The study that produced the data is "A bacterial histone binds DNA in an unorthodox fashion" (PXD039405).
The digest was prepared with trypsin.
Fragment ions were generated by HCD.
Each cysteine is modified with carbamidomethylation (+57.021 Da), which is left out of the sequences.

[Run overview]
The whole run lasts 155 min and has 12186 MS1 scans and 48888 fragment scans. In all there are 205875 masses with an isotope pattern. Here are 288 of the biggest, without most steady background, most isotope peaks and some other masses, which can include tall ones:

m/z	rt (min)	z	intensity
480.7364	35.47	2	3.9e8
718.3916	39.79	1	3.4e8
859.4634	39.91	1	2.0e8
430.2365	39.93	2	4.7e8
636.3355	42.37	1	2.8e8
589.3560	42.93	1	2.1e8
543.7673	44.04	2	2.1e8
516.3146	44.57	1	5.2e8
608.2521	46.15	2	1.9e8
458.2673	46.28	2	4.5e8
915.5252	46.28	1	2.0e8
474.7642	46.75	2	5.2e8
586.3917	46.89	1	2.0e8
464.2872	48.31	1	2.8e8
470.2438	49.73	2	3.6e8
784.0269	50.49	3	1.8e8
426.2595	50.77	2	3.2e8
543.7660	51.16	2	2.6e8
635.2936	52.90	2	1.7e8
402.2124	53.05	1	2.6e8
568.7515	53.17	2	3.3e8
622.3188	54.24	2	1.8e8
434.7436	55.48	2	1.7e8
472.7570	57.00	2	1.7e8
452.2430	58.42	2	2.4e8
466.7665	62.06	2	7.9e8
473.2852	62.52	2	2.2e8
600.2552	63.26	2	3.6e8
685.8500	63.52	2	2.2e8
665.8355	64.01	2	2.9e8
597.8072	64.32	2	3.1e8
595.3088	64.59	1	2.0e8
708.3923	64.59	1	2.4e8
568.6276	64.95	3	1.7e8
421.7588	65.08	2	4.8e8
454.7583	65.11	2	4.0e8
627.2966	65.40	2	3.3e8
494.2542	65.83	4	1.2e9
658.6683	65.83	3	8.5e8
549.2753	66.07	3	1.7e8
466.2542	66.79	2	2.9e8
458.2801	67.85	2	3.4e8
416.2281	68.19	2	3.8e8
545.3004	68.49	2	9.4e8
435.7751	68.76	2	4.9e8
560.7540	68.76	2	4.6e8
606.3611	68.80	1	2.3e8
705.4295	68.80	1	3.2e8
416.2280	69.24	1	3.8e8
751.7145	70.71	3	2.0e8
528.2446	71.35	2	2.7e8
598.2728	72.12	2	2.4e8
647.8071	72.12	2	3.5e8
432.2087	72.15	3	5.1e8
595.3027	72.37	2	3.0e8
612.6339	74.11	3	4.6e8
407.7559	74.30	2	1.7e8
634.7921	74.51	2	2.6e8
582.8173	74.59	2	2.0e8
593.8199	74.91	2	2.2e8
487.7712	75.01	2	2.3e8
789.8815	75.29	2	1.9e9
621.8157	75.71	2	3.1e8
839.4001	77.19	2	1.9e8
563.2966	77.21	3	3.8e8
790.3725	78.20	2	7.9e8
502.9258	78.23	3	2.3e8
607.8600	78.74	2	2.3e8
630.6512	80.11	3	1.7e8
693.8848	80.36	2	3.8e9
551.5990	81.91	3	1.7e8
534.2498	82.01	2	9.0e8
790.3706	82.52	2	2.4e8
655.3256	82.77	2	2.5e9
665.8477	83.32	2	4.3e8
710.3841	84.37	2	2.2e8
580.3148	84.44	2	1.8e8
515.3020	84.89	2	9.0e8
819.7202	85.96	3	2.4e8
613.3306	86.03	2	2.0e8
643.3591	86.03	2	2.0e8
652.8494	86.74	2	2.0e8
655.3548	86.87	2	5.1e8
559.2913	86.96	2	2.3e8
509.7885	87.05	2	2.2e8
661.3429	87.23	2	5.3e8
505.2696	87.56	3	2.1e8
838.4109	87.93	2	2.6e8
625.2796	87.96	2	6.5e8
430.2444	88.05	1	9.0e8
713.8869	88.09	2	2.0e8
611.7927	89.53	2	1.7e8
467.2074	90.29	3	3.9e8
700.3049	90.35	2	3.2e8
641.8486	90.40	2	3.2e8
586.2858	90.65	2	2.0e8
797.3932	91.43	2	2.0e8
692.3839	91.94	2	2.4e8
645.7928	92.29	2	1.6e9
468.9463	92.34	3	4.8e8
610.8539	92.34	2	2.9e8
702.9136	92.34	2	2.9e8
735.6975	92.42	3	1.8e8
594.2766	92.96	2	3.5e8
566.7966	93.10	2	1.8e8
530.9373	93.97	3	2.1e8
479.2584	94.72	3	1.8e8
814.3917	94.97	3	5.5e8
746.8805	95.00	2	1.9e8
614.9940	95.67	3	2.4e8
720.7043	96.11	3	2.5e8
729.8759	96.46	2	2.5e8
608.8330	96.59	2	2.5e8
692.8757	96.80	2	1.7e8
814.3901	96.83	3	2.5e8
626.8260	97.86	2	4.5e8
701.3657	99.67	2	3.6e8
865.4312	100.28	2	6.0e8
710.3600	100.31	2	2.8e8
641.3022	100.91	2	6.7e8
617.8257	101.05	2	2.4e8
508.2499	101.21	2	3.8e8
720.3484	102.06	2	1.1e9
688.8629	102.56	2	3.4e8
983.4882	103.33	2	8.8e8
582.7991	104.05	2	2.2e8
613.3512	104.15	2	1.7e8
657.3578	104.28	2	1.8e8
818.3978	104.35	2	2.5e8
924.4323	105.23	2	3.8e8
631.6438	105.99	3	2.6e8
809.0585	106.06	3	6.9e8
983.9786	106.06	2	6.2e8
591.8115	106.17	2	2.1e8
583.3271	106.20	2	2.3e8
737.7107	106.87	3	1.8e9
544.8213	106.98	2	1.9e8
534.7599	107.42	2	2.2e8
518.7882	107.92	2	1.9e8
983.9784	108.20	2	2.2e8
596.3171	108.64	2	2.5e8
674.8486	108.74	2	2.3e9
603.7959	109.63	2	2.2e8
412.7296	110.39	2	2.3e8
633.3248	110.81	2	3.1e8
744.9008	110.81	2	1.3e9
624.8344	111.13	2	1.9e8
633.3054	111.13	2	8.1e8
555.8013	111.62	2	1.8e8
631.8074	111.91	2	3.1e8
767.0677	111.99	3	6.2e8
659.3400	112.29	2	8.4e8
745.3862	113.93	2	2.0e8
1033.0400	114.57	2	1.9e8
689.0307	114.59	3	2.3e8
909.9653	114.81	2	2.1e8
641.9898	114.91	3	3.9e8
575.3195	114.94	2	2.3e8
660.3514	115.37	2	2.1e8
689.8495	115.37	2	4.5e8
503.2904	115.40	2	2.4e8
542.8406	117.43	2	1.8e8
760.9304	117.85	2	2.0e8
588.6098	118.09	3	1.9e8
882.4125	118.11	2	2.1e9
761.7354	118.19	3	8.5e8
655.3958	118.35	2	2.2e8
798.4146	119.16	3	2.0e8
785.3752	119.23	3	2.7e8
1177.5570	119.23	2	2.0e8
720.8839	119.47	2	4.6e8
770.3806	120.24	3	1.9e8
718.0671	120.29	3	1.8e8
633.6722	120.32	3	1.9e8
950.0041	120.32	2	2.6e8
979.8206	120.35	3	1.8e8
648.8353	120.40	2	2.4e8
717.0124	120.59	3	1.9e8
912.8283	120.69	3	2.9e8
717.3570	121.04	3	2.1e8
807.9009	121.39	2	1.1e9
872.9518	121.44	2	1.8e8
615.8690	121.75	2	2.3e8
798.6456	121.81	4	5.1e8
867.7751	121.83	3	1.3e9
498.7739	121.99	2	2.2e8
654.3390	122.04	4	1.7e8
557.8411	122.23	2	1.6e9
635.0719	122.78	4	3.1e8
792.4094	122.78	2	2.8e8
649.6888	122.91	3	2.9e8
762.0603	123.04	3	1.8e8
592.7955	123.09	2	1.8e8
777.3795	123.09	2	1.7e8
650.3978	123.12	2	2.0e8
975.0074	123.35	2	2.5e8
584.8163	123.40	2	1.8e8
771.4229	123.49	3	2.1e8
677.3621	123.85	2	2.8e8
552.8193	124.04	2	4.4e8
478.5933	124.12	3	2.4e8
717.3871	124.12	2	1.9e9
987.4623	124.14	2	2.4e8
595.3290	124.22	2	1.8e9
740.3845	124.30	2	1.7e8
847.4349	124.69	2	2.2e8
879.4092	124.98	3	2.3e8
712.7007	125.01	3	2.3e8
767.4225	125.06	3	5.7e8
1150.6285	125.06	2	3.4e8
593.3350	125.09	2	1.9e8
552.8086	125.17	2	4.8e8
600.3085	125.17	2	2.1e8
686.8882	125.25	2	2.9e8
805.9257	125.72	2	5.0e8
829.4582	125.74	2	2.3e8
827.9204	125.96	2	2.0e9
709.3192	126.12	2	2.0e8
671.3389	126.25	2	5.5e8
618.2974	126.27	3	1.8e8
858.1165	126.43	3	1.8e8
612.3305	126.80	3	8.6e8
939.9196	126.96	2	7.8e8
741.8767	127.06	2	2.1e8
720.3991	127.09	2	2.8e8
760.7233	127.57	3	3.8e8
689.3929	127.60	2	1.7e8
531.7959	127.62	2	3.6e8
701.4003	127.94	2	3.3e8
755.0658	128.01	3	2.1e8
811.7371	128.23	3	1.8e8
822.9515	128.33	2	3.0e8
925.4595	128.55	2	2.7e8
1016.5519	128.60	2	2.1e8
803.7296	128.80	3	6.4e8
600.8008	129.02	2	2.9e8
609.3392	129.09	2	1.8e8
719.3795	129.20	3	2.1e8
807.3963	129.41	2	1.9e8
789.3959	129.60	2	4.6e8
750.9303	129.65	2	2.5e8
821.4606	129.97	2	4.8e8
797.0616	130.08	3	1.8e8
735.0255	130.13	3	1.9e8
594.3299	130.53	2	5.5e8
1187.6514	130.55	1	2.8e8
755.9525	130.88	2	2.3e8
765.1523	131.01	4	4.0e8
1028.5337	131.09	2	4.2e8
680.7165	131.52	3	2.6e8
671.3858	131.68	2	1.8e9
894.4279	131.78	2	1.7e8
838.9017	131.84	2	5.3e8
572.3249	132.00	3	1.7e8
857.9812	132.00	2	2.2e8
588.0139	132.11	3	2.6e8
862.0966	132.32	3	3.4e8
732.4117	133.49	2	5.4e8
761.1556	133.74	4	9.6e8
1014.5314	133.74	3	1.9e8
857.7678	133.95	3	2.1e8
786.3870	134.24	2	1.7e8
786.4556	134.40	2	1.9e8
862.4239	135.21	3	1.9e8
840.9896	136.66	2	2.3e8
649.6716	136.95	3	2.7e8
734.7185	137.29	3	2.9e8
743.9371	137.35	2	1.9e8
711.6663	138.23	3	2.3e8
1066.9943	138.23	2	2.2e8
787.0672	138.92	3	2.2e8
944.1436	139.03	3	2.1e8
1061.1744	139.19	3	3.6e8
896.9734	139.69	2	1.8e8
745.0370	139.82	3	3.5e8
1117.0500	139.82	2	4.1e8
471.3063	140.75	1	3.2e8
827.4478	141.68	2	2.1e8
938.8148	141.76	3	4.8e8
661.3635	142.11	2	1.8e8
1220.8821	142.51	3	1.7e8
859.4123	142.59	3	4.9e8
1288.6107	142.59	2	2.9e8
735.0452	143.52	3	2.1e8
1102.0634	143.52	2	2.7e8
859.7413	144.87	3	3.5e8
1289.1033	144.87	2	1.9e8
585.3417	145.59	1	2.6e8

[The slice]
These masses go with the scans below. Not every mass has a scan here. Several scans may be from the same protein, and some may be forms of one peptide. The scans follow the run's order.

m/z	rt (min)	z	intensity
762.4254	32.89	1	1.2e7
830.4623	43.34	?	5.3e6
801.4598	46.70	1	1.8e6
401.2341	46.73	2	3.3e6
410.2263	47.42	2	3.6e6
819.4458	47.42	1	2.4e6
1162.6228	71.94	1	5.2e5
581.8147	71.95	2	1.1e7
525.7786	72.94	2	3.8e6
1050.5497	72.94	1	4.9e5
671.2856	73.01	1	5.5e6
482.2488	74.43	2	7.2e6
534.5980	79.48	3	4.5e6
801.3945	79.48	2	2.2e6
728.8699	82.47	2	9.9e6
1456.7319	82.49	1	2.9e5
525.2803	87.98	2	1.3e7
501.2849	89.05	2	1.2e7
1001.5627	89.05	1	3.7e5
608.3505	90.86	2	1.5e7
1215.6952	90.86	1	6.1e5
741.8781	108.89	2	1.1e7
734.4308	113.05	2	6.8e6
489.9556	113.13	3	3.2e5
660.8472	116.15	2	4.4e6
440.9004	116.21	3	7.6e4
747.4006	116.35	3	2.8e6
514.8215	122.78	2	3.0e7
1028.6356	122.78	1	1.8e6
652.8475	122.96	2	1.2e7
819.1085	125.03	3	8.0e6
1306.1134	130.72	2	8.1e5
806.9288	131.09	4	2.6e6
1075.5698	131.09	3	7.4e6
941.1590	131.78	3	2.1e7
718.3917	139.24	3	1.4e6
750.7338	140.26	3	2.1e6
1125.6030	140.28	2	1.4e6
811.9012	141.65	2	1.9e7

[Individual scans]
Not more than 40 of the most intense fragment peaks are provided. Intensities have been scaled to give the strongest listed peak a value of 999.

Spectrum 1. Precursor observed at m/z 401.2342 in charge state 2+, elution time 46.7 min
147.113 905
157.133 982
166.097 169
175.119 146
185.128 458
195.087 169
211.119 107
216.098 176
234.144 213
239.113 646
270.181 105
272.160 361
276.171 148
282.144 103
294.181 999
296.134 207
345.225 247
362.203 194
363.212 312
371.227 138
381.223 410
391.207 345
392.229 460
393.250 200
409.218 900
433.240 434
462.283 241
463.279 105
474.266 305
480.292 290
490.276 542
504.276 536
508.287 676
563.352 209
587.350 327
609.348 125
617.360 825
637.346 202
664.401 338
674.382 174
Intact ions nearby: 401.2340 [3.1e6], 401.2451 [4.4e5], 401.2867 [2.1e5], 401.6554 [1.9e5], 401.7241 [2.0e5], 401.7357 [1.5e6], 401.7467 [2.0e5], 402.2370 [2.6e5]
Fragment matches:
| m/z | ion |
|---|---|
| 147.113 | y(1) |
| 211.119 | a(2) |
| 239.113 | b(2) |
| 270.181 | int GIV |
| 272.160 | int TGI |
| 276.171 | y(2)-18 |
| 294.181 | y(2) |
| 296.134 | b(3) |
| 371.227 | int TGIV |
| 381.223 | a(4) |
| 391.207 | b(4)-18 |
| 392.229 | precursor-18(2+) |
| 393.250 | y(3) |
| 409.218 | b(4) |
| 480.292 | a(5) |
| 490.276 | b(5)-18 |
| 508.287 | b(5) |
| 563.352 | y(5) |
| 637.346 | b(6)-18 |
| 664.401 | y(6) |
Shortlist:
  HTGIVFK: 0.99

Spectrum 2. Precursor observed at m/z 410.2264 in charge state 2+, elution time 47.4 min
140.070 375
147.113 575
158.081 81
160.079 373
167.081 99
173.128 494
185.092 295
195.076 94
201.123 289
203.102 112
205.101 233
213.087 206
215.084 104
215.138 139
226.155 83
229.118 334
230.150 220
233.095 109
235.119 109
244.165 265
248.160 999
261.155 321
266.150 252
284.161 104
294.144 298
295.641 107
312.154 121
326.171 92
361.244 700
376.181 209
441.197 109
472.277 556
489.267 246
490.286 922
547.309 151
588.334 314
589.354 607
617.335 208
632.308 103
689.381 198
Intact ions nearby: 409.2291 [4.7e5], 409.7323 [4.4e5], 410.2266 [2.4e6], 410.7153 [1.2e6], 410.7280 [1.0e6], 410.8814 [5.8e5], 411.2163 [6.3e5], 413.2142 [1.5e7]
Fragment matches:
| m/z | ion |
|---|---|
| 147.113 | y(1) |
| 173.128 | int TV-28 |
| 201.123 | int TV |
| 203.102 | a(2) |
| 213.087 | b(2)-18 |
| 215.138 | int LT |
| 229.118 | int VE |
| 230.150 | y(2)-18 |
| 248.160 | y(2) |
| 312.154 | b(3)-18 |
| 361.244 | y(3) |
| 441.197 | b(4)-18 |
| 472.277 | y(4)-18 |
| 490.286 | y(4) |
| 589.354 | y(5) |
Shortlist:
  ETVELTK: 0.99
Likely co-fragmented peptide: MTVIDNK (2+, m/z 410.72): b(2) 233.095, y(2) 261.155, y(3) 376.181, y(4) 489.267, y(5) 588.334, y(6) 689.381

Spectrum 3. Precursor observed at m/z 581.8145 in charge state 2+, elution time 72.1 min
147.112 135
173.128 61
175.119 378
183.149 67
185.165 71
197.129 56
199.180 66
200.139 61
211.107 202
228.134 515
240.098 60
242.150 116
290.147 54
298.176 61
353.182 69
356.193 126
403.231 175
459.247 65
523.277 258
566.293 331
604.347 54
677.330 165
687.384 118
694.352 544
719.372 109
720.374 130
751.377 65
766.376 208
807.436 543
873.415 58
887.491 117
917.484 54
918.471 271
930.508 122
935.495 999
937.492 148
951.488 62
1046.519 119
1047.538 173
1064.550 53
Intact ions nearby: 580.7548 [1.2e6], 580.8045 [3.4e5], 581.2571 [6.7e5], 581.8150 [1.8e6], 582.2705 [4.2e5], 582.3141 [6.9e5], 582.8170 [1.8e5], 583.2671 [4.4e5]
Fragment matches:
| m/z | ion |
|---|---|
| 175.119 | y(1) |
| 200.139 | a(2) |
| 211.107 | b(2)-17 |
| 228.134 | b(2) |
| 242.150 | int QI |
| 290.147 | y(2) |
| 356.193 | b(3) |
| 403.231 | y(3) |
| 459.247 | y(7)-18(2+) |
| 523.277 | y(8)-18(2+) |
| 566.293 | y(4) |
| 677.330 | y(5)-17 |
| 694.352 | y(5) |
| 807.436 | y(6) |
| 917.484 | y(7)-18 |
| 918.471 | y(7)-17 |
| 935.495 | y(7) |
| 1046.519 | y(8)-17 |
Shortlist:
  VQQIQYLDR: 0.99

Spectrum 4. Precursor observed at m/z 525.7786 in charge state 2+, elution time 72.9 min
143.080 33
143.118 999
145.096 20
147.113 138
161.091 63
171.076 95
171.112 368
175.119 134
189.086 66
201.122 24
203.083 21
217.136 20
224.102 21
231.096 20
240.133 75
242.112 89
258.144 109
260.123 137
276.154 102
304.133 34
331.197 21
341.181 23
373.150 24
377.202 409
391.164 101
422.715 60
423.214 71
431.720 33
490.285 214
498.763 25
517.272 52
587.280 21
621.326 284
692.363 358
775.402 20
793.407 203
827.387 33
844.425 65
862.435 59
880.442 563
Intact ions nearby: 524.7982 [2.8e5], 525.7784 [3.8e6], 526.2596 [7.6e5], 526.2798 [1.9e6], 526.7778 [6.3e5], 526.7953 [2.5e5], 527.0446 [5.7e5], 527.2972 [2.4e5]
Fragment matches:
| m/z | ion |
|---|---|
| 143.118 | a(2) |
| 147.113 | y(1) |
| 161.091 | int ST-28 |
| 171.076 | int ST-18 |
| 171.112 | b(2) |
| 189.086 | int ST |
| 201.122 | int LS |
| 203.083 | int AM |
| 231.096 | int TE |
| 240.133 | b(3)-18 |
| 242.112 | int STA-18 |
| 258.144 | b(3) |
| 260.123 | int STA |
| 276.154 | y(2) |
| 304.133 | int TAM |
| 341.181 | b(4)-18 |
| 377.202 | y(3) |
| 391.164 | int STAM |
| 431.720 | y(8)-18(2+) |
| 490.285 | y(4) |
| 621.326 | y(5) |
| 692.363 | y(6) |
| 775.402 | b(8) |
| 793.407 | y(7) |
| 862.435 | y(8)-18 |
| 880.442 | y(8) |
Shortlist:
  GLSTAMITEK: 0.99

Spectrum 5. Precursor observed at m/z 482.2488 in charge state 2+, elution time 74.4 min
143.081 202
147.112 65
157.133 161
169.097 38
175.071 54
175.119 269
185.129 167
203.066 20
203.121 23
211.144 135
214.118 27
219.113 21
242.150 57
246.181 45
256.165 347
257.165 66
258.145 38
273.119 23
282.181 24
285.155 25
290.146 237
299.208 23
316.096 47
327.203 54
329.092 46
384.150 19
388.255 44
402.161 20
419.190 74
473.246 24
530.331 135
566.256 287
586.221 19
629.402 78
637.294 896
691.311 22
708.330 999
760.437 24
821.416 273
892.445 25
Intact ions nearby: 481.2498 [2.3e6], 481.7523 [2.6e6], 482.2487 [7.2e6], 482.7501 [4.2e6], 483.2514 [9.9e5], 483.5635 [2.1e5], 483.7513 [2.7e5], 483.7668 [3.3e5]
Fragment matches:
| m/z | ion |
|---|---|
| 143.081 | b(2) |
| 157.133 | int AL-28 |
| 175.119 | y(1) |
| 185.129 | int AL |
| 219.113 | int AF |
| 256.165 | b(3) |
| 273.119 | y(2)-17 |
| 290.146 | y(2) |
| 299.208 | a(4) |
| 327.203 | b(4) |
| 402.161 | y(3)-17 |
| 419.190 | y(3) |
| 473.246 | precursor-18(2+) |
| 566.256 | y(4) |
| 637.294 | y(5) |
| 708.330 | y(6) |
| 821.416 | y(7) |
| 892.445 | y(8) |
Shortlist:
  AALAAFEDR: 0.99

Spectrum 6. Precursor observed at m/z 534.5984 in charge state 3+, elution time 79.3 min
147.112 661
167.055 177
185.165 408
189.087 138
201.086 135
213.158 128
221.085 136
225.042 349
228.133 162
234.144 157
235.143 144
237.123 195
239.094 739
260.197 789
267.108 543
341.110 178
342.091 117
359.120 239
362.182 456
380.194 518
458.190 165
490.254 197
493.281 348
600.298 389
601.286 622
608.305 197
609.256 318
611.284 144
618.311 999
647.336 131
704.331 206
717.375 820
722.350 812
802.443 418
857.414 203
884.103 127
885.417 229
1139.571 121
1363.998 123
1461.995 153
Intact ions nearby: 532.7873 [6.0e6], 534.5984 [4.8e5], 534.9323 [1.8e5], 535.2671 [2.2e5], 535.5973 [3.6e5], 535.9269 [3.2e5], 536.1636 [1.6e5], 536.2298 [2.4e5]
Fragment matches:
| m/z | ion |
|---|---|
| 147.112 | y(1) |
| 228.133 | int VQ |
| 260.197 | y(2) |
| 267.108 | b(2) |
| 359.120 | int QDD |
| 362.182 | b(3)-18 |
| 380.194 | b(3) |
| 458.190 | int VQDD |
| 490.254 | y(4) |
| 493.281 | b(4) |
| 600.298 | y(5)-18 |
| 601.286 | y(5)-17 |
| 608.305 | b(5) |
| 618.311 | y(5) |
| 704.331 | b(7)-18 |
| 717.375 | y(6) |
| 722.350 | b(7) |
| 857.414 | a(8) |
| 885.417 | b(8) |
Shortlist:
  HEIIDGGYVQDDIK: 0.99

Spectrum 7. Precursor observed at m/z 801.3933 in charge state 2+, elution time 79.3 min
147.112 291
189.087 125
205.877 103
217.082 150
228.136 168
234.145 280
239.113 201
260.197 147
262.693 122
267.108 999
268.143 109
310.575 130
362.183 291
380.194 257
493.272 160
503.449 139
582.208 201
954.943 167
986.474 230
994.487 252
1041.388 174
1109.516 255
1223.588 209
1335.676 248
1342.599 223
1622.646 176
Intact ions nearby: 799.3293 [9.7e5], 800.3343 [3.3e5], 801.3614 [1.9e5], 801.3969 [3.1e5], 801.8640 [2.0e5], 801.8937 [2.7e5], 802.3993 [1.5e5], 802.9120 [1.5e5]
Same neutral mass as scan 6, in a different charge state and at about the same time. Recurring here: that scan's b(2), b(3), b(4), y(1) and y(2).
Fragment matches:
| m/z | ion |
|---|---|
| 147.112 | y(1) |
| 228.136 | int VQ |
| 239.113 | a(2) |
| 260.197 | y(2) |
| 267.108 | b(2) |
| 362.183 | b(3)-18 |
| 380.194 | b(3) |
| 493.272 | b(4) |
| 994.487 | y(9) |
| 1109.516 | y(10) |
| 1335.676 | y(12) |
| 1342.599 | b(12) |
Shortlist:
  HEIIDGGYVQDDIK: 0.90

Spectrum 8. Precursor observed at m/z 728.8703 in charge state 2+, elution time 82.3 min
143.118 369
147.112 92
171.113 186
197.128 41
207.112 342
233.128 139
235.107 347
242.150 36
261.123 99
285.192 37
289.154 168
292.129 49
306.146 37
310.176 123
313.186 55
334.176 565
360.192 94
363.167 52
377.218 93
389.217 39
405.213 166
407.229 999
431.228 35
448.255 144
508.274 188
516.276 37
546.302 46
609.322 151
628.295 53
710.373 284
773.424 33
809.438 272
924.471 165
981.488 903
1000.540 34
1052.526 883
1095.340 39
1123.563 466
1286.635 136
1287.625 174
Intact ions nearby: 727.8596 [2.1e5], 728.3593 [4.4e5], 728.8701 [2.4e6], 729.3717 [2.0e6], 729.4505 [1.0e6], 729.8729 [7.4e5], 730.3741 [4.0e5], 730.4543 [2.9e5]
Fragment matches:
| m/z | ion |
|---|---|
| 143.118 | a(2) |
| 147.112 | y(1) |
| 171.113 | b(2) |
| 207.112 | int YA-28 |
| 233.128 | int PY-28 |
| 235.107 | int YA |
| 261.123 | int PY |
| 306.146 | int YAA |
| 310.176 | y(2) |
| 334.176 | b(3) |
| 363.167 | int YAAG |
| 377.218 | a(4) |
| 389.217 | y(3)-18 |
| 405.213 | b(4) |
| 407.229 | y(3) |
| 508.274 | y(4) |
| 609.322 | y(5) |
| 710.373 | y(6) |
| 809.438 | y(7) |
| 924.471 | y(8) |
| 981.488 | y(9) |
| 1052.526 | y(10) |
| 1123.563 | y(11) |
| 1286.635 | y(12) |
Shortlist:
  GIYAAGDVTTTPYK: 0.99

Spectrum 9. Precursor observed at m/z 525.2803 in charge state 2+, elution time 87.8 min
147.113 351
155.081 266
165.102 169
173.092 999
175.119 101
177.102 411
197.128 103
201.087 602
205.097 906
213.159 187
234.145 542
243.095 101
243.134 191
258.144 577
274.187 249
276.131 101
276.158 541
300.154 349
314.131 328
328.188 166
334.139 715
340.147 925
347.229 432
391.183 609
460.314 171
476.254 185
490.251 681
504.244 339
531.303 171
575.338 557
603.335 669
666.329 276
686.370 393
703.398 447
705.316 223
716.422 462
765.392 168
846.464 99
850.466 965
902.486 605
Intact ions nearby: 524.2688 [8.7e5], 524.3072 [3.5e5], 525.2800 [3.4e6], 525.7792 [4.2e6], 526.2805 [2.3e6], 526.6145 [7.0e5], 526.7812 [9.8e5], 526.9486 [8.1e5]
Fragment matches:
| m/z | ion |
|---|---|
| 147.113 | y(1) |
| 177.102 | a(2) |
| 205.097 | b(2) |
| 258.144 | y(2)-18 |
| 276.158 | y(2) |
| 300.154 | int GEI |
| 328.188 | int IVD |
| 334.139 | b(3) |
| 391.183 | y(3) |
| 490.251 | y(4) |
| 603.335 | y(5) |
| 716.422 | y(6) |
| 902.486 | y(8) |
Shortlist:
  FGEIIVDEK: 0.99

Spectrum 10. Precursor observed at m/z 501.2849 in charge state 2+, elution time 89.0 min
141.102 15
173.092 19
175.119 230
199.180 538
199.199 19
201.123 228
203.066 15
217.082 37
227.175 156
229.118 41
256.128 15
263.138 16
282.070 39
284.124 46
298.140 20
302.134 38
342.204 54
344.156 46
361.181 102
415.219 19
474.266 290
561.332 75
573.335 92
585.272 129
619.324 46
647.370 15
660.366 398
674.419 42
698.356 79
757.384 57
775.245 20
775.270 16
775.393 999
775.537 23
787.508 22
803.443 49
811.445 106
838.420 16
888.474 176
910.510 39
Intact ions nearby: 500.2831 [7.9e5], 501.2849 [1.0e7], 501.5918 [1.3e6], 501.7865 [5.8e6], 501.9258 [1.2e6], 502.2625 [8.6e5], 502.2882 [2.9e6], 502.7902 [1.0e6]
Fragment matches:
| m/z | ion |
|---|---|
| 175.119 | y(1) |
| 199.180 | a(2) |
| 203.066 | int DS |
| 227.175 | b(2) |
| 284.124 | int DSV-18 |
| 302.134 | int DSV |
| 342.204 | b(3) |
| 344.156 | y(3)-17 |
| 361.181 | y(3) |
| 415.219 | int LDSV |
| 474.266 | y(4) |
| 573.335 | y(5) |
| 660.366 | y(6) |
| 757.384 | y(7)-18 |
| 775.393 | y(7) |
| 888.474 | y(8) |
Shortlist:
  LLDSVIADR: 0.99
Likely co-fragmented peptide: DLGGSYVLIGHSER (3+, m/z 501.59): b(2) 229.118, y(5) 585.272, y(6) 698.356, y(7) 811.445, y(8) 910.510

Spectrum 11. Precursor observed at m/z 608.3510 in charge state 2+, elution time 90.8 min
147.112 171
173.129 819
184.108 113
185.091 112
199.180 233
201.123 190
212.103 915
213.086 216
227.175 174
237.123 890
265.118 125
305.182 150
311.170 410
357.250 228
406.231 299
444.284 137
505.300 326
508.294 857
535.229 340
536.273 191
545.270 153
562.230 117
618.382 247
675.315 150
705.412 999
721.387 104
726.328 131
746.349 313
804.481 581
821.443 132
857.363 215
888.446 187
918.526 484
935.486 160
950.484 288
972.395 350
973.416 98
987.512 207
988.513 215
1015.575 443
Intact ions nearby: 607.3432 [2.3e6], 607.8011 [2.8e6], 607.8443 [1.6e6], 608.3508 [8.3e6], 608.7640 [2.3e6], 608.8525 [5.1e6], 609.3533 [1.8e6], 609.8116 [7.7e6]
Fragment matches:
| m/z | ion |
|---|---|
| 147.112 | y(1) |
| 173.129 | a(2) |
| 184.108 | int PN-28 |
| 201.123 | b(2) |
| 212.103 | int PN |
| 305.182 | y(3) |
| 311.170 | int PNV |
| 406.231 | y(4) |
| 505.300 | y(5) |
| 508.294 | y(10)(2+) |
| 618.382 | y(6) |
| 705.412 | y(7) |
| 804.481 | y(8) |
| 918.526 | y(9) |
| 1015.575 | y(10) |
Shortlist:
  SLPNVSIVTSAK: 0.99

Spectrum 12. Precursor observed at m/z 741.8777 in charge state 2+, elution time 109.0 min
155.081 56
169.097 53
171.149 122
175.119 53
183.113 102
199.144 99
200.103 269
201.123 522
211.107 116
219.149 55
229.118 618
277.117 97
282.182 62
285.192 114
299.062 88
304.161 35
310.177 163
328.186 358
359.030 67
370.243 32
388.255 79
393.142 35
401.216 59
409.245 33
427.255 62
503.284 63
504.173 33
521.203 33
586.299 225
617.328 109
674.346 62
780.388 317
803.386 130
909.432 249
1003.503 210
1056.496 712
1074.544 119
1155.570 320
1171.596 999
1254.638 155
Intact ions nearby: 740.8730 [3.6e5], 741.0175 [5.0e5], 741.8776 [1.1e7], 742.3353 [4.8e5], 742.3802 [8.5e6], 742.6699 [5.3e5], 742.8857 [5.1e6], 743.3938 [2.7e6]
Fragment matches:
| m/z | ion |
|---|---|
| 171.149 | int VV-28 |
| 199.144 | int VV |
| 201.123 | a(2) |
| 211.107 | b(2)-18 |
| 229.118 | b(2) |
| 277.117 | int FE |
| 310.177 | b(3)-18 |
| 328.186 | b(3) |
| 370.243 | y(3)-18 |
| 388.255 | y(3) |
| 393.142 | int YND |
| 409.245 | b(4)-18 |
| 427.255 | b(4) |
| 503.284 | y(4) |
| 617.328 | y(5) |
| 780.388 | y(6) |
| 909.432 | y(7) |
| 1056.496 | y(8) |
| 1155.570 | y(9) |
| 1254.638 | y(10) |
Shortlist:
  EVVVFEYNDQLK: 0.99
Likely co-fragmented peptide: AGALPASLEQLEER (2+, m/z 742.39): y(1) 175.119, b(3) 200.103, y(2) 304.161, y(5) 674.346, y(6) 803.386, y(8) 1003.503, y(9) 1074.544, y(10) 1171.596

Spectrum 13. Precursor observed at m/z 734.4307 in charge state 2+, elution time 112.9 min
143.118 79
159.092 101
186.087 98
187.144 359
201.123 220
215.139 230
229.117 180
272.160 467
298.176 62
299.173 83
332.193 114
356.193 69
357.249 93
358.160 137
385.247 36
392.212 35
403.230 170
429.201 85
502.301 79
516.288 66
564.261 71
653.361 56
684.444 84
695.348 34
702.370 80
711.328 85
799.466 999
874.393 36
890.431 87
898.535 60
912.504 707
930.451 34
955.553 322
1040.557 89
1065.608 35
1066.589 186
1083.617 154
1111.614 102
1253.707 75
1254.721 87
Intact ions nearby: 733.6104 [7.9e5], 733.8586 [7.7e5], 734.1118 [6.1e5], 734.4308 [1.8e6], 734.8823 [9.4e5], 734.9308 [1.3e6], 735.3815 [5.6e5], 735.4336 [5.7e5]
Fragment matches:
| m/z | ion |
|---|---|
| 186.087 | int QG |
| 187.144 | a(2) |
| 201.123 | y(2)-17 |
| 215.139 | b(2) |
| 272.160 | b(3) |
| 298.176 | int PSL |
| 299.173 | int GIQ |
| 332.193 | y(3) |
| 356.193 | int GIQG |
| 357.249 | a(4) |
| 385.247 | b(4) |
| 403.230 | y(4) |
| 502.301 | y(5) |
| 799.466 | y(8) |
| 898.535 | y(9) |
| 955.553 | y(10) |
| 1065.608 | y(11)-18 |
| 1066.589 | y(11)-17 |
| 1083.617 | y(11) |
| 1253.707 | y(13) |
Shortlist:
  TLGIQGVPSLVANAK: 0.99
Likely co-fragmented peptide: DLEAQPLWVNQR (2+, m/z 734.88): b(2) 229.117, b(3) 358.160, y(4) 516.288, y(5) 702.370, y(7) 912.504, y(8) 1040.557

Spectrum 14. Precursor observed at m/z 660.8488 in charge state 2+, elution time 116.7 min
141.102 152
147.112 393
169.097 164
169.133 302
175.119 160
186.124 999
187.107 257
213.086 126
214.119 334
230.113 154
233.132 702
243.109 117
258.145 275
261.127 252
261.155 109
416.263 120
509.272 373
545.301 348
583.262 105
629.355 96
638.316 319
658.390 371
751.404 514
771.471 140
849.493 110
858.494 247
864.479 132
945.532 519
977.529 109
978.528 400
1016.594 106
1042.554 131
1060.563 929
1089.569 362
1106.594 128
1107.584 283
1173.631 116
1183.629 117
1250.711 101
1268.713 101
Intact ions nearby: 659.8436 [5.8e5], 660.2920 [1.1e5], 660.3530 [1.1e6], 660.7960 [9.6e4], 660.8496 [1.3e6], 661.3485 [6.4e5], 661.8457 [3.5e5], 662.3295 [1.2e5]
Fragment matches:
| m/z | ion |
|---|---|
| 175.119 | y(1) |
| 233.132 | a(2) |
| 261.127 | b(2) |
| 416.263 | y(3) |
| 545.301 | y(4) |
| 658.390 | y(5) |
| 771.471 | y(6) |
| 858.494 | y(7) |
| 945.532 | y(8) |
| 1042.554 | y(9)-18 |
| 1060.563 | y(9) |
| 1173.631 | y(10) |
Shortlist:
  M[+15.9949]LDSSLLEQLR: 0.90

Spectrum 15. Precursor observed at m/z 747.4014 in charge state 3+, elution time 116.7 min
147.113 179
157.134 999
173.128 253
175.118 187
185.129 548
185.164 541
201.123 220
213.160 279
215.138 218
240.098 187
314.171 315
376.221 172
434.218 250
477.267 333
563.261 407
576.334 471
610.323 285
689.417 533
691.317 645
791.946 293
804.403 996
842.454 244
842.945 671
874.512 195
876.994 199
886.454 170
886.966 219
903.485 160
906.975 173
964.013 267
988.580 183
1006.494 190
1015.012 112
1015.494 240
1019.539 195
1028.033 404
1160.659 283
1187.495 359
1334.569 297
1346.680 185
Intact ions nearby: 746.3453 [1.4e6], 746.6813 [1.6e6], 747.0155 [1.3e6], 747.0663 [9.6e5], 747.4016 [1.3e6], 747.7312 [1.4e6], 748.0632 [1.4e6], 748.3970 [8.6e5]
Fragment matches:
| m/z | ion |
|---|---|
| 147.113 | y(1) |
| 157.134 | a(2) |
| 185.129 | b(2) |
| 185.164 | int IV-28 |
| 201.123 | y(2)-17 |
| 213.160 | int IV |
| 215.138 | int LT |
| 314.171 | b(3) |
| 376.221 | y(4) |
| 477.267 | y(5) |
| 576.334 | y(6) |
| 689.417 | y(7) |
| 842.454 | y(17)(2+) |
| 906.975 | y(18)(2+) |
| 988.580 | y(10) |
| 1019.539 | y(20)-17(2+) |
| 1028.033 | y(20)(2+) |
| 1160.659 | y(12) |
Shortlist:
  AIELESGEHLTADAIIVTTGAK as its M+1 isotope: 0.99

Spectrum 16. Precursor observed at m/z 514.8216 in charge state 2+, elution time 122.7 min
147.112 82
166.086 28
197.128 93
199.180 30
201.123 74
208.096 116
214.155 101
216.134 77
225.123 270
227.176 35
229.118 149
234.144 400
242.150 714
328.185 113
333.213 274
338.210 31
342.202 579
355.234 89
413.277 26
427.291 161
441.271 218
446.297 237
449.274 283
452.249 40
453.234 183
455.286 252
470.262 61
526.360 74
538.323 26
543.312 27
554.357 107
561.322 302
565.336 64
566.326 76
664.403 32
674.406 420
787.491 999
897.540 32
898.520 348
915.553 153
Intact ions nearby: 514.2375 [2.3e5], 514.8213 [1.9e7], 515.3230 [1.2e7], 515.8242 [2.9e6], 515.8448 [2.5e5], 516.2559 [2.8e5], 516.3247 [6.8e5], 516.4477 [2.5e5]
Fragment matches:
| m/z | ion |
|---|---|
| 147.112 | y(1) |
| 199.180 | int LL-28 |
| 201.123 | int LD-28 |
| 214.155 | a(2) |
| 216.134 | y(2)-18 |
| 225.123 | b(2)-17 |
| 227.176 | int LL |
| 229.118 | int LD |
| 234.144 | y(2) |
| 242.150 | b(2) |
| 328.185 | int DLV |
| 333.213 | y(3) |
| 338.210 | b(3)-17 |
| 342.202 | int LLD |
| 355.234 | b(3) |
| 441.271 | int LDLV |
| 446.297 | y(4) |
| 449.274 | y(8)-18(2+) |
| 455.286 | int LLDL |
| 470.262 | int QLLD |
| 543.312 | y(5)-18 |
| 561.322 | y(5) |
| 565.336 | b(5)-18 |
| 674.406 | y(6) |
| 787.491 | y(7) |
| 897.540 | y(8)-18 |
| 898.520 | y(8)-17 |
| 915.553 | y(8) |
Shortlist:
  IQLLDLVSK: 0.99

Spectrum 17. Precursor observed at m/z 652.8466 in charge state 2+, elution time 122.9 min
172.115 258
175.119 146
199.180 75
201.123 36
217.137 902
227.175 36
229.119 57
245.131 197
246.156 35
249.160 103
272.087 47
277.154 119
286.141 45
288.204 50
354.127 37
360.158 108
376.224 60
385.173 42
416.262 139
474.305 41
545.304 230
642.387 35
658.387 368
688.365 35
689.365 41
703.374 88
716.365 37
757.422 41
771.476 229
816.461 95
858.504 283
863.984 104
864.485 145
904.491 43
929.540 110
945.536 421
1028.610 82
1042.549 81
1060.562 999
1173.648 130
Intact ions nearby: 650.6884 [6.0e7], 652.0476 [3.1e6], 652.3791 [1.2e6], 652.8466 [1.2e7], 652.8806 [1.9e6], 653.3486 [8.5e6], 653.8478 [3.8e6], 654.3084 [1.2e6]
Against scan 14, this peptide measures about 16.00 Da lighter. Recurring here: that scan's y(3), y(4), y(5), y(6), y(7), y(8), y(9) and y(10).
Fragment matches:
| m/z | ion |
|---|---|
| 175.119 | y(1) |
| 199.180 | int LL-28 |
| 201.123 | int SL |
| 217.137 | a(2) |
| 227.175 | int LL |
| 229.119 | int LD |
| 245.131 | b(2) |
| 288.204 | y(2) |
| 360.158 | b(3) |
| 416.262 | y(3) |
| 545.304 | y(4) |
| 658.387 | y(5) |
| 771.476 | y(6) |
| 858.504 | y(7) |
| 945.536 | y(8) |
| 1042.549 | y(9)-18 |
| 1060.562 | y(9) |
| 1173.648 | y(10) |
Shortlist:
  MLDSSLLEQLR: 0.99
Likely co-fragmented peptide: LYVLINDVSLR (2+, m/z 652.88): b(2) 277.154, b(3) 376.224, y(4) 474.305, y(6) 703.374, y(7) 816.461, y(8) 929.540, y(9) 1028.610

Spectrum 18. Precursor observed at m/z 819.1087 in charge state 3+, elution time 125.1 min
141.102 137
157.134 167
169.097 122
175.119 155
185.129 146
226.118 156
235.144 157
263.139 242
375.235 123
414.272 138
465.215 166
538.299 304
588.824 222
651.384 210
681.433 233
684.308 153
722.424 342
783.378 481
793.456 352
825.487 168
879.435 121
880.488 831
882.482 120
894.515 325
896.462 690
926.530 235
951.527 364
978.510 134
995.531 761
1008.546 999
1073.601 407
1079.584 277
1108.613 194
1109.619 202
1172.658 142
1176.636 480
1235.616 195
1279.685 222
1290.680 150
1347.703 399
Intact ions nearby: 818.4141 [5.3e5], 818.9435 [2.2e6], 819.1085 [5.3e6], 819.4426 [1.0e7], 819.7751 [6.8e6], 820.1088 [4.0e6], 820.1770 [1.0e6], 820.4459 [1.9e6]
Fragment matches:
| m/z | ion |
|---|---|
| 141.102 | int PA-28 |
| 157.134 | int AI-28 |
| 169.097 | int PA |
| 175.119 | y(1) |
| 185.129 | int AI |
| 226.118 | int GPA |
| 375.235 | y(3) |
| 538.299 | y(4) |
| 588.824 | y(12)(2+) |
| 651.384 | y(5) |
| 684.308 | b(6) |
| 722.424 | y(6) |
| 783.378 | b(7) |
| 793.456 | y(7) |
| 879.435 | b(8)-17 |
| 880.488 | y(8) |
| 896.462 | b(8) |
| 951.527 | y(9) |
| 978.510 | b(9)-17 |
| 995.531 | b(9) |
| 1008.546 | y(10) |
| 1079.584 | y(11) |
| 1108.613 | b(10) |
| 1109.619 | b(10) M+1 |
| 1176.636 | y(12) |
| 1279.685 | b(13) |
| 1290.680 | y(14) |
| 1347.703 | y(15) |
Shortlist:
  NLGHFDVLVIGGGPAGASAAIYTVR: 0.99
Likely co-fragmented peptide: YVMAVFTGSPGIGPLK (2+, m/z 818.94): b(2) 263.139, y(4) 414.272, b(4) 465.215, y(7) 681.433, y(9) 825.487, y(10) 926.530, y(11) 1073.601

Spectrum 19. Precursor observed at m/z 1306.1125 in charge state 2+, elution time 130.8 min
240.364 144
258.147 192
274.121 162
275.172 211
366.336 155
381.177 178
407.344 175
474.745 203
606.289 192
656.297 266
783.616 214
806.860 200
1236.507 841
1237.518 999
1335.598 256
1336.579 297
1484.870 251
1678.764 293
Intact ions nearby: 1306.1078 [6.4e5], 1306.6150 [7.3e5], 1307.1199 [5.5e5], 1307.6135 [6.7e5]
Fragment matches:
| m/z | ion |
|---|---|
| 258.147 | y(2)-17 |
| 275.172 | y(2) |
| 656.297 | y(5) |
| 1236.507 | y(10) |
| 1237.518 | y(10) M+1 |
| 1335.598 | y(11) |
Shortlist:
  SVFGSLENTVELVYENSSHEDQK: 0.60

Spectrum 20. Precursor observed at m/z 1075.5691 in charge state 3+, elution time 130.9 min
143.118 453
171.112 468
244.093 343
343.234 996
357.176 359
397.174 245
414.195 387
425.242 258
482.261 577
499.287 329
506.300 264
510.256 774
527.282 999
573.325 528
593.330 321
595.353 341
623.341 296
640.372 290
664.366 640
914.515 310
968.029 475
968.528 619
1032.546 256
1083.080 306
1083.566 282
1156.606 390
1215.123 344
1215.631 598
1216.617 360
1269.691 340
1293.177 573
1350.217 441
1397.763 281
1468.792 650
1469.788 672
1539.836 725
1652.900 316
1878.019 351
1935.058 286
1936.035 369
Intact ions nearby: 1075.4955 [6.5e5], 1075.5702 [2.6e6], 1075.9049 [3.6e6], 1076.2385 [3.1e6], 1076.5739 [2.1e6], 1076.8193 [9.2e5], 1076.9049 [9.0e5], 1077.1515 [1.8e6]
Fragment matches:
| m/z | ion |
|---|---|
| 143.118 | a(2) |
| 171.112 | b(2) |
| 244.093 | int EN |
| 343.234 | y(3) |
| 357.176 | int IEN |
| 397.174 | b(4)-17 |
| 414.195 | b(4) |
| 499.287 | a(5) |
| 506.300 | y(4) |
| 510.256 | b(5)-17 |
| 527.282 | b(5) |
| 593.330 | y(5) |
| 623.341 | b(6)-17 |
| 640.372 | b(6) |
| 664.366 | y(6) |
| 914.515 | y(8) |
| 968.029 | y(18)(2+) |
| 968.528 | y(18)(2+) M+1 |
| 1032.546 | y(19)(2+) |
| 1083.080 | y(20)(2+) |
| 1156.606 | y(10) |
| 1215.123 | y(22)(2+) |
| 1215.631 | b(23)-18(2+) |
| 1269.691 | y(11) |
| 1293.177 | y(24)(2+) |
| 1397.763 | y(12) |
| 1468.792 | y(13) |
| 1469.788 | y(13) M+1 |
| 1539.836 | y(14) |
| 1652.900 | y(15) |
| 1878.019 | y(17) |
| 1935.058 | y(18) |
Shortlist:
  GIENLIGVTYTEGPQLAAQLNQHIASYPVK: 0.99

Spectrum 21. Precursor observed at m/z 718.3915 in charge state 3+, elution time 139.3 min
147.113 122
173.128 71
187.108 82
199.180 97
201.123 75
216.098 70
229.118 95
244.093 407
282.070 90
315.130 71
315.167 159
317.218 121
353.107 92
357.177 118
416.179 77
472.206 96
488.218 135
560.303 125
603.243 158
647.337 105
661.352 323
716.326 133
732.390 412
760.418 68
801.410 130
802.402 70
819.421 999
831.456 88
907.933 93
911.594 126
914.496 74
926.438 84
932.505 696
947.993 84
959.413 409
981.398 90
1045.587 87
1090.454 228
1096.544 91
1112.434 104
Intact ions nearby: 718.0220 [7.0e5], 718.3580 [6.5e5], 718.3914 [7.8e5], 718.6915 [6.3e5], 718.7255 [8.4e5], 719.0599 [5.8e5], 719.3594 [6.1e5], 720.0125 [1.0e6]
Fragment matches:
| m/z | ion |
|---|---|
| 147.113 | y(1) |
| 187.108 | y(2)-17 |
| 315.167 | y(6)-18(2+) |
| 647.337 | y(6) |
| 760.418 | y(7) |
| 831.456 | y(8) |
| 1096.544 | b(11) |
Shortlist:
  GIPGGHEFTSLILAILNTDGK: 0.90

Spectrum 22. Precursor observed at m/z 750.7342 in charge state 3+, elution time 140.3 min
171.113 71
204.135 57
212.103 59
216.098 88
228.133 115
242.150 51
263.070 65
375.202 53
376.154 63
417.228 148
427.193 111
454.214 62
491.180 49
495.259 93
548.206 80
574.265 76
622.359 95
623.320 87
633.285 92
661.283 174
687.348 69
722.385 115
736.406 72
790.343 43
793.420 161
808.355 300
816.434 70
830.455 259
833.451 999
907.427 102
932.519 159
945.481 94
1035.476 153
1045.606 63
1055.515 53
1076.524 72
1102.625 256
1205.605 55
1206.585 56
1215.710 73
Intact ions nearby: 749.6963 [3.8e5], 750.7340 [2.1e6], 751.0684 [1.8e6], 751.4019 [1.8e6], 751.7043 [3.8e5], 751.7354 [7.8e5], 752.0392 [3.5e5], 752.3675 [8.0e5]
Fragment matches:
| m/z | ion |
|---|---|
| 171.113 | int GI |
| 204.135 | y(3)(2+) |
| 212.103 | int PN |
| 216.098 | int SQ |
| 228.133 | int VQ |
| 242.150 | int QI |
| 263.070 | b(2) |
| 375.202 | int FVQ |
| 376.154 | b(3) |
| 417.228 | y(7)(2+) |
| 427.193 | int PNSQ |
| 491.180 | b(4) |
| 548.206 | b(5) |
| 574.265 | int PNSQF |
| 622.359 | y(5) |
| 661.283 | b(6) |
| 687.348 | int PNSQFL |
| 736.406 | y(6) |
| 790.343 | b(7)-18 |
| 808.355 | b(7) |
| 816.434 | y(7)-17 |
| 833.451 | y(7) |
| 907.427 | b(8) |
| 932.519 | y(8) |
| 1035.476 | b(9) |
| 1045.606 | y(9) |
| 1102.625 | y(10) |
| 1205.605 | b(11) |
| 1215.710 | y(11) |
Shortlist:
  M[+15.9949]DLDGIFVQIGLVPNSQFLK: 0.99

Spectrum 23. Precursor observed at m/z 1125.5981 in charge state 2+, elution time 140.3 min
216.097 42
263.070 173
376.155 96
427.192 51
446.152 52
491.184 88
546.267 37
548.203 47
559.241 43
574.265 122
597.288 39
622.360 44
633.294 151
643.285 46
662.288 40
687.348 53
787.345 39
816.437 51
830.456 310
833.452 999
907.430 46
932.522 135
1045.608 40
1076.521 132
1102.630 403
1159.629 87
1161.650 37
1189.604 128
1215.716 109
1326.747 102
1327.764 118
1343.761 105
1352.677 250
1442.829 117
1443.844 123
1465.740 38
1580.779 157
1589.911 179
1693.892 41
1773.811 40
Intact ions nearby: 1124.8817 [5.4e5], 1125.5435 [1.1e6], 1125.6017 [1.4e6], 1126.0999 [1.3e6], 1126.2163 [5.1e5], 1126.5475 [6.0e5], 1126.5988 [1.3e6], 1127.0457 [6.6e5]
The same neutral mass as scan 22, in a different charge state and at about the same time. Shared peaks include scan 22's b(5), b(8), y(5), y(7), y(8), y(9), y(10) and y(11).
Fragment matches:
| m/z | ion |
|---|---|
| 216.097 | int SQ |
| 263.070 | b(2) |
| 376.155 | b(3) |
| 427.192 | int PNSQ |
| 491.184 | b(4) |
| 548.203 | b(5) |
| 574.265 | int PNSQF |
| 597.288 | b(6)-64 |
| 622.360 | y(5) |
| 643.285 | b(6)-18 |
| 687.348 | int PNSQFL |
| 816.437 | y(7)-17 |
| 833.452 | y(7) |
| 907.430 | b(8) |
| 932.522 | y(8) |
| 1045.608 | y(9) |
| 1102.630 | y(10) |
| 1215.716 | y(11) |
| 1326.747 | y(12)-17 |
| 1343.761 | y(12) |
| 1442.829 | y(13) |
| 1443.844 | y(13) M+1 |
| 1589.911 | y(14) |
Shortlist:
  M[+15.9949]DLDGIFVQIGLVPNSQFLK: 0.99
Likely co-fragmented peptide: NSDELLDIYIMDPASVMVAR (2+, m/z 1126.55): b(4) 446.152, b(5) 559.241, b(7) 787.345, y(8) 830.456, y(10) 1076.521, y(11) 1189.604, y(12) 1352.677, y(14) 1580.779

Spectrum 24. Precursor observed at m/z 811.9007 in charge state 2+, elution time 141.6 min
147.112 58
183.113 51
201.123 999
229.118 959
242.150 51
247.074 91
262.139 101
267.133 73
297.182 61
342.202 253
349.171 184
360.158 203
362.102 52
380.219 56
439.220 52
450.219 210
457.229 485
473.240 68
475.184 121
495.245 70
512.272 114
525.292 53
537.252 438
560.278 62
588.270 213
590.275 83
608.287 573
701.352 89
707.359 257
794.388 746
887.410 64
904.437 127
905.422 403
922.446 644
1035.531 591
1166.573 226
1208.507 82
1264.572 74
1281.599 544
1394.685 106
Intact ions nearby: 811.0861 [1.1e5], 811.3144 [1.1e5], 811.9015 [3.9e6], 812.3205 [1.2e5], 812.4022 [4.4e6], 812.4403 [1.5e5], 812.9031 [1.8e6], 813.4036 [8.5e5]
Fragment matches:
| m/z | ion |
|---|---|
| 147.112 | y(1) |
| 201.123 | a(2) |
| 229.118 | b(2) |
| 242.150 | int LQ |
| 247.074 | int DM |
| 262.139 | y(2) |
| 342.202 | b(3) |
| 349.171 | y(3) |
| 360.158 | int LDM |
| 439.220 | b(4)-18 |
| 450.219 | y(4) |
| 457.229 | b(4) |
| 473.240 | int LLDM |
| 537.252 | y(5) |
| 560.278 | a(5) |
| 588.270 | b(5) |
| 590.275 | y(6)-18 |
| 608.287 | y(6) |
| 701.352 | b(6) |
| 707.359 | y(7) |
| 794.388 | y(8) |
| 904.437 | y(9)-18 |
| 905.422 | y(9)-17 |
| 922.446 | y(9) |
| 1035.531 | y(10) |
| 1166.573 | y(11) |
| 1264.572 | y(12)-17 |
| 1281.599 | y(12) |
| 1394.685 | y(13) |
Shortlist:
  DLLDMLQSVASTSDK: 0.99

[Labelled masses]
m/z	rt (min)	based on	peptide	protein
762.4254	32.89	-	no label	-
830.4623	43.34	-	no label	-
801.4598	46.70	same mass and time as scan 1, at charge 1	HTGIVFK	ahpF
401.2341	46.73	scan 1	HTGIVFK	ahpF
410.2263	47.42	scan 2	ETVELTK	ahpF
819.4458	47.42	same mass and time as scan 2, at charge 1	ETVELTK	ahpF
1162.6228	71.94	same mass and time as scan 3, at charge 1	VQQIQYLDR	ahpF
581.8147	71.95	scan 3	VQQIQYLDR	ahpF
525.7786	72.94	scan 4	GLSTAMITEK	ahpF
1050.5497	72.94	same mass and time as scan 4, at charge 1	GLSTAMITEK	ahpF
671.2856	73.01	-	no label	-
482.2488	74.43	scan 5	AALAAFEDR	ahpF
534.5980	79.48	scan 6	HEIIDGGYVQDDIK	ahpF
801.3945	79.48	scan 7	HEIIDGGYVQDDIK	ahpF
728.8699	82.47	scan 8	GIYAAGDVTTTPYK	ahpF
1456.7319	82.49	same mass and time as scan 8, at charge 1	GIYAAGDVTTTPYK	ahpF
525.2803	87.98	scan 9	FGEIIVDEK	ahpF
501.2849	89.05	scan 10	LLDSVIADR	ahpF
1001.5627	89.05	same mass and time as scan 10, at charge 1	LLDSVIADR	ahpF
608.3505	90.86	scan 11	SLPNVSIVTSAK	ahpF
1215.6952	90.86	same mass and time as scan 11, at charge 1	SLPNVSIVTSAK	ahpF
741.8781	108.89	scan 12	EVVVFEYNDQLK	ahpF
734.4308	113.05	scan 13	TLGIQGVPSLVANAK	ahpF
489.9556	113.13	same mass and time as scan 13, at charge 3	TLGIQGVPSLVANAK	ahpF
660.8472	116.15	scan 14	M[+15.9949]LDSSLLEQLR	ahpF
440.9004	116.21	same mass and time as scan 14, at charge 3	M[+15.9949]LDSSLLEQLR	ahpF
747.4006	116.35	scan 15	AIELESGEHLTADAIIVTTGAK as its M+1 isotope	ahpF
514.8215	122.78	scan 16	IQLLDLVSK	ahpF
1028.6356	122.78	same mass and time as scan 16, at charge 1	IQLLDLVSK	ahpF
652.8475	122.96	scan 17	MLDSSLLEQLR	ahpF
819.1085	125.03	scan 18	NLGHFDVLVIGGGPAGASAAIYTVR	ahpF
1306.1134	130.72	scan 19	SVFGSLENTVELVYENSSHEDQK (uncertain)	ahpF, if the peptide is right
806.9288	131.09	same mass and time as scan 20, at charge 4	GIENLIGVTYTEGPQLAAQLNQHIASYPVK	ahpF
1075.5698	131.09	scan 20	GIENLIGVTYTEGPQLAAQLNQHIASYPVK	ahpF
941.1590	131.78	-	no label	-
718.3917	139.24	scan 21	GIPGGHEFTSLILAILNTDGK	ahpF
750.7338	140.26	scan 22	M[+15.9949]DLDGIFVQIGLVPNSQFLK	ahpF
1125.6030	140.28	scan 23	M[+15.9949]DLDGIFVQIGLVPNSQFLK	ahpF
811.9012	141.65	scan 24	DLLDMLQSVASTSDK	ahpF

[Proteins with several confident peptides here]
- Scans 1, 2, 3, 4, 5, 6, 7, 8, 9, 10, 11, 12, 13, 14, 15, 16, 17, 18, 20, 21, 22, 23 and 24: 20 peptides of Alkyl hydroperoxide reductase, subunit F (ahpF, Q6MK91). These scans cover residues 1-11, 35-49, 73-100, 103-111, 151-179, 186-194, 214-238, 240-249, 259-288, 306-327, 382-393, 404-415, 426-434, 442-477, 484-497 and 509-517 of its 521 residues. Scan 19 may belong here too.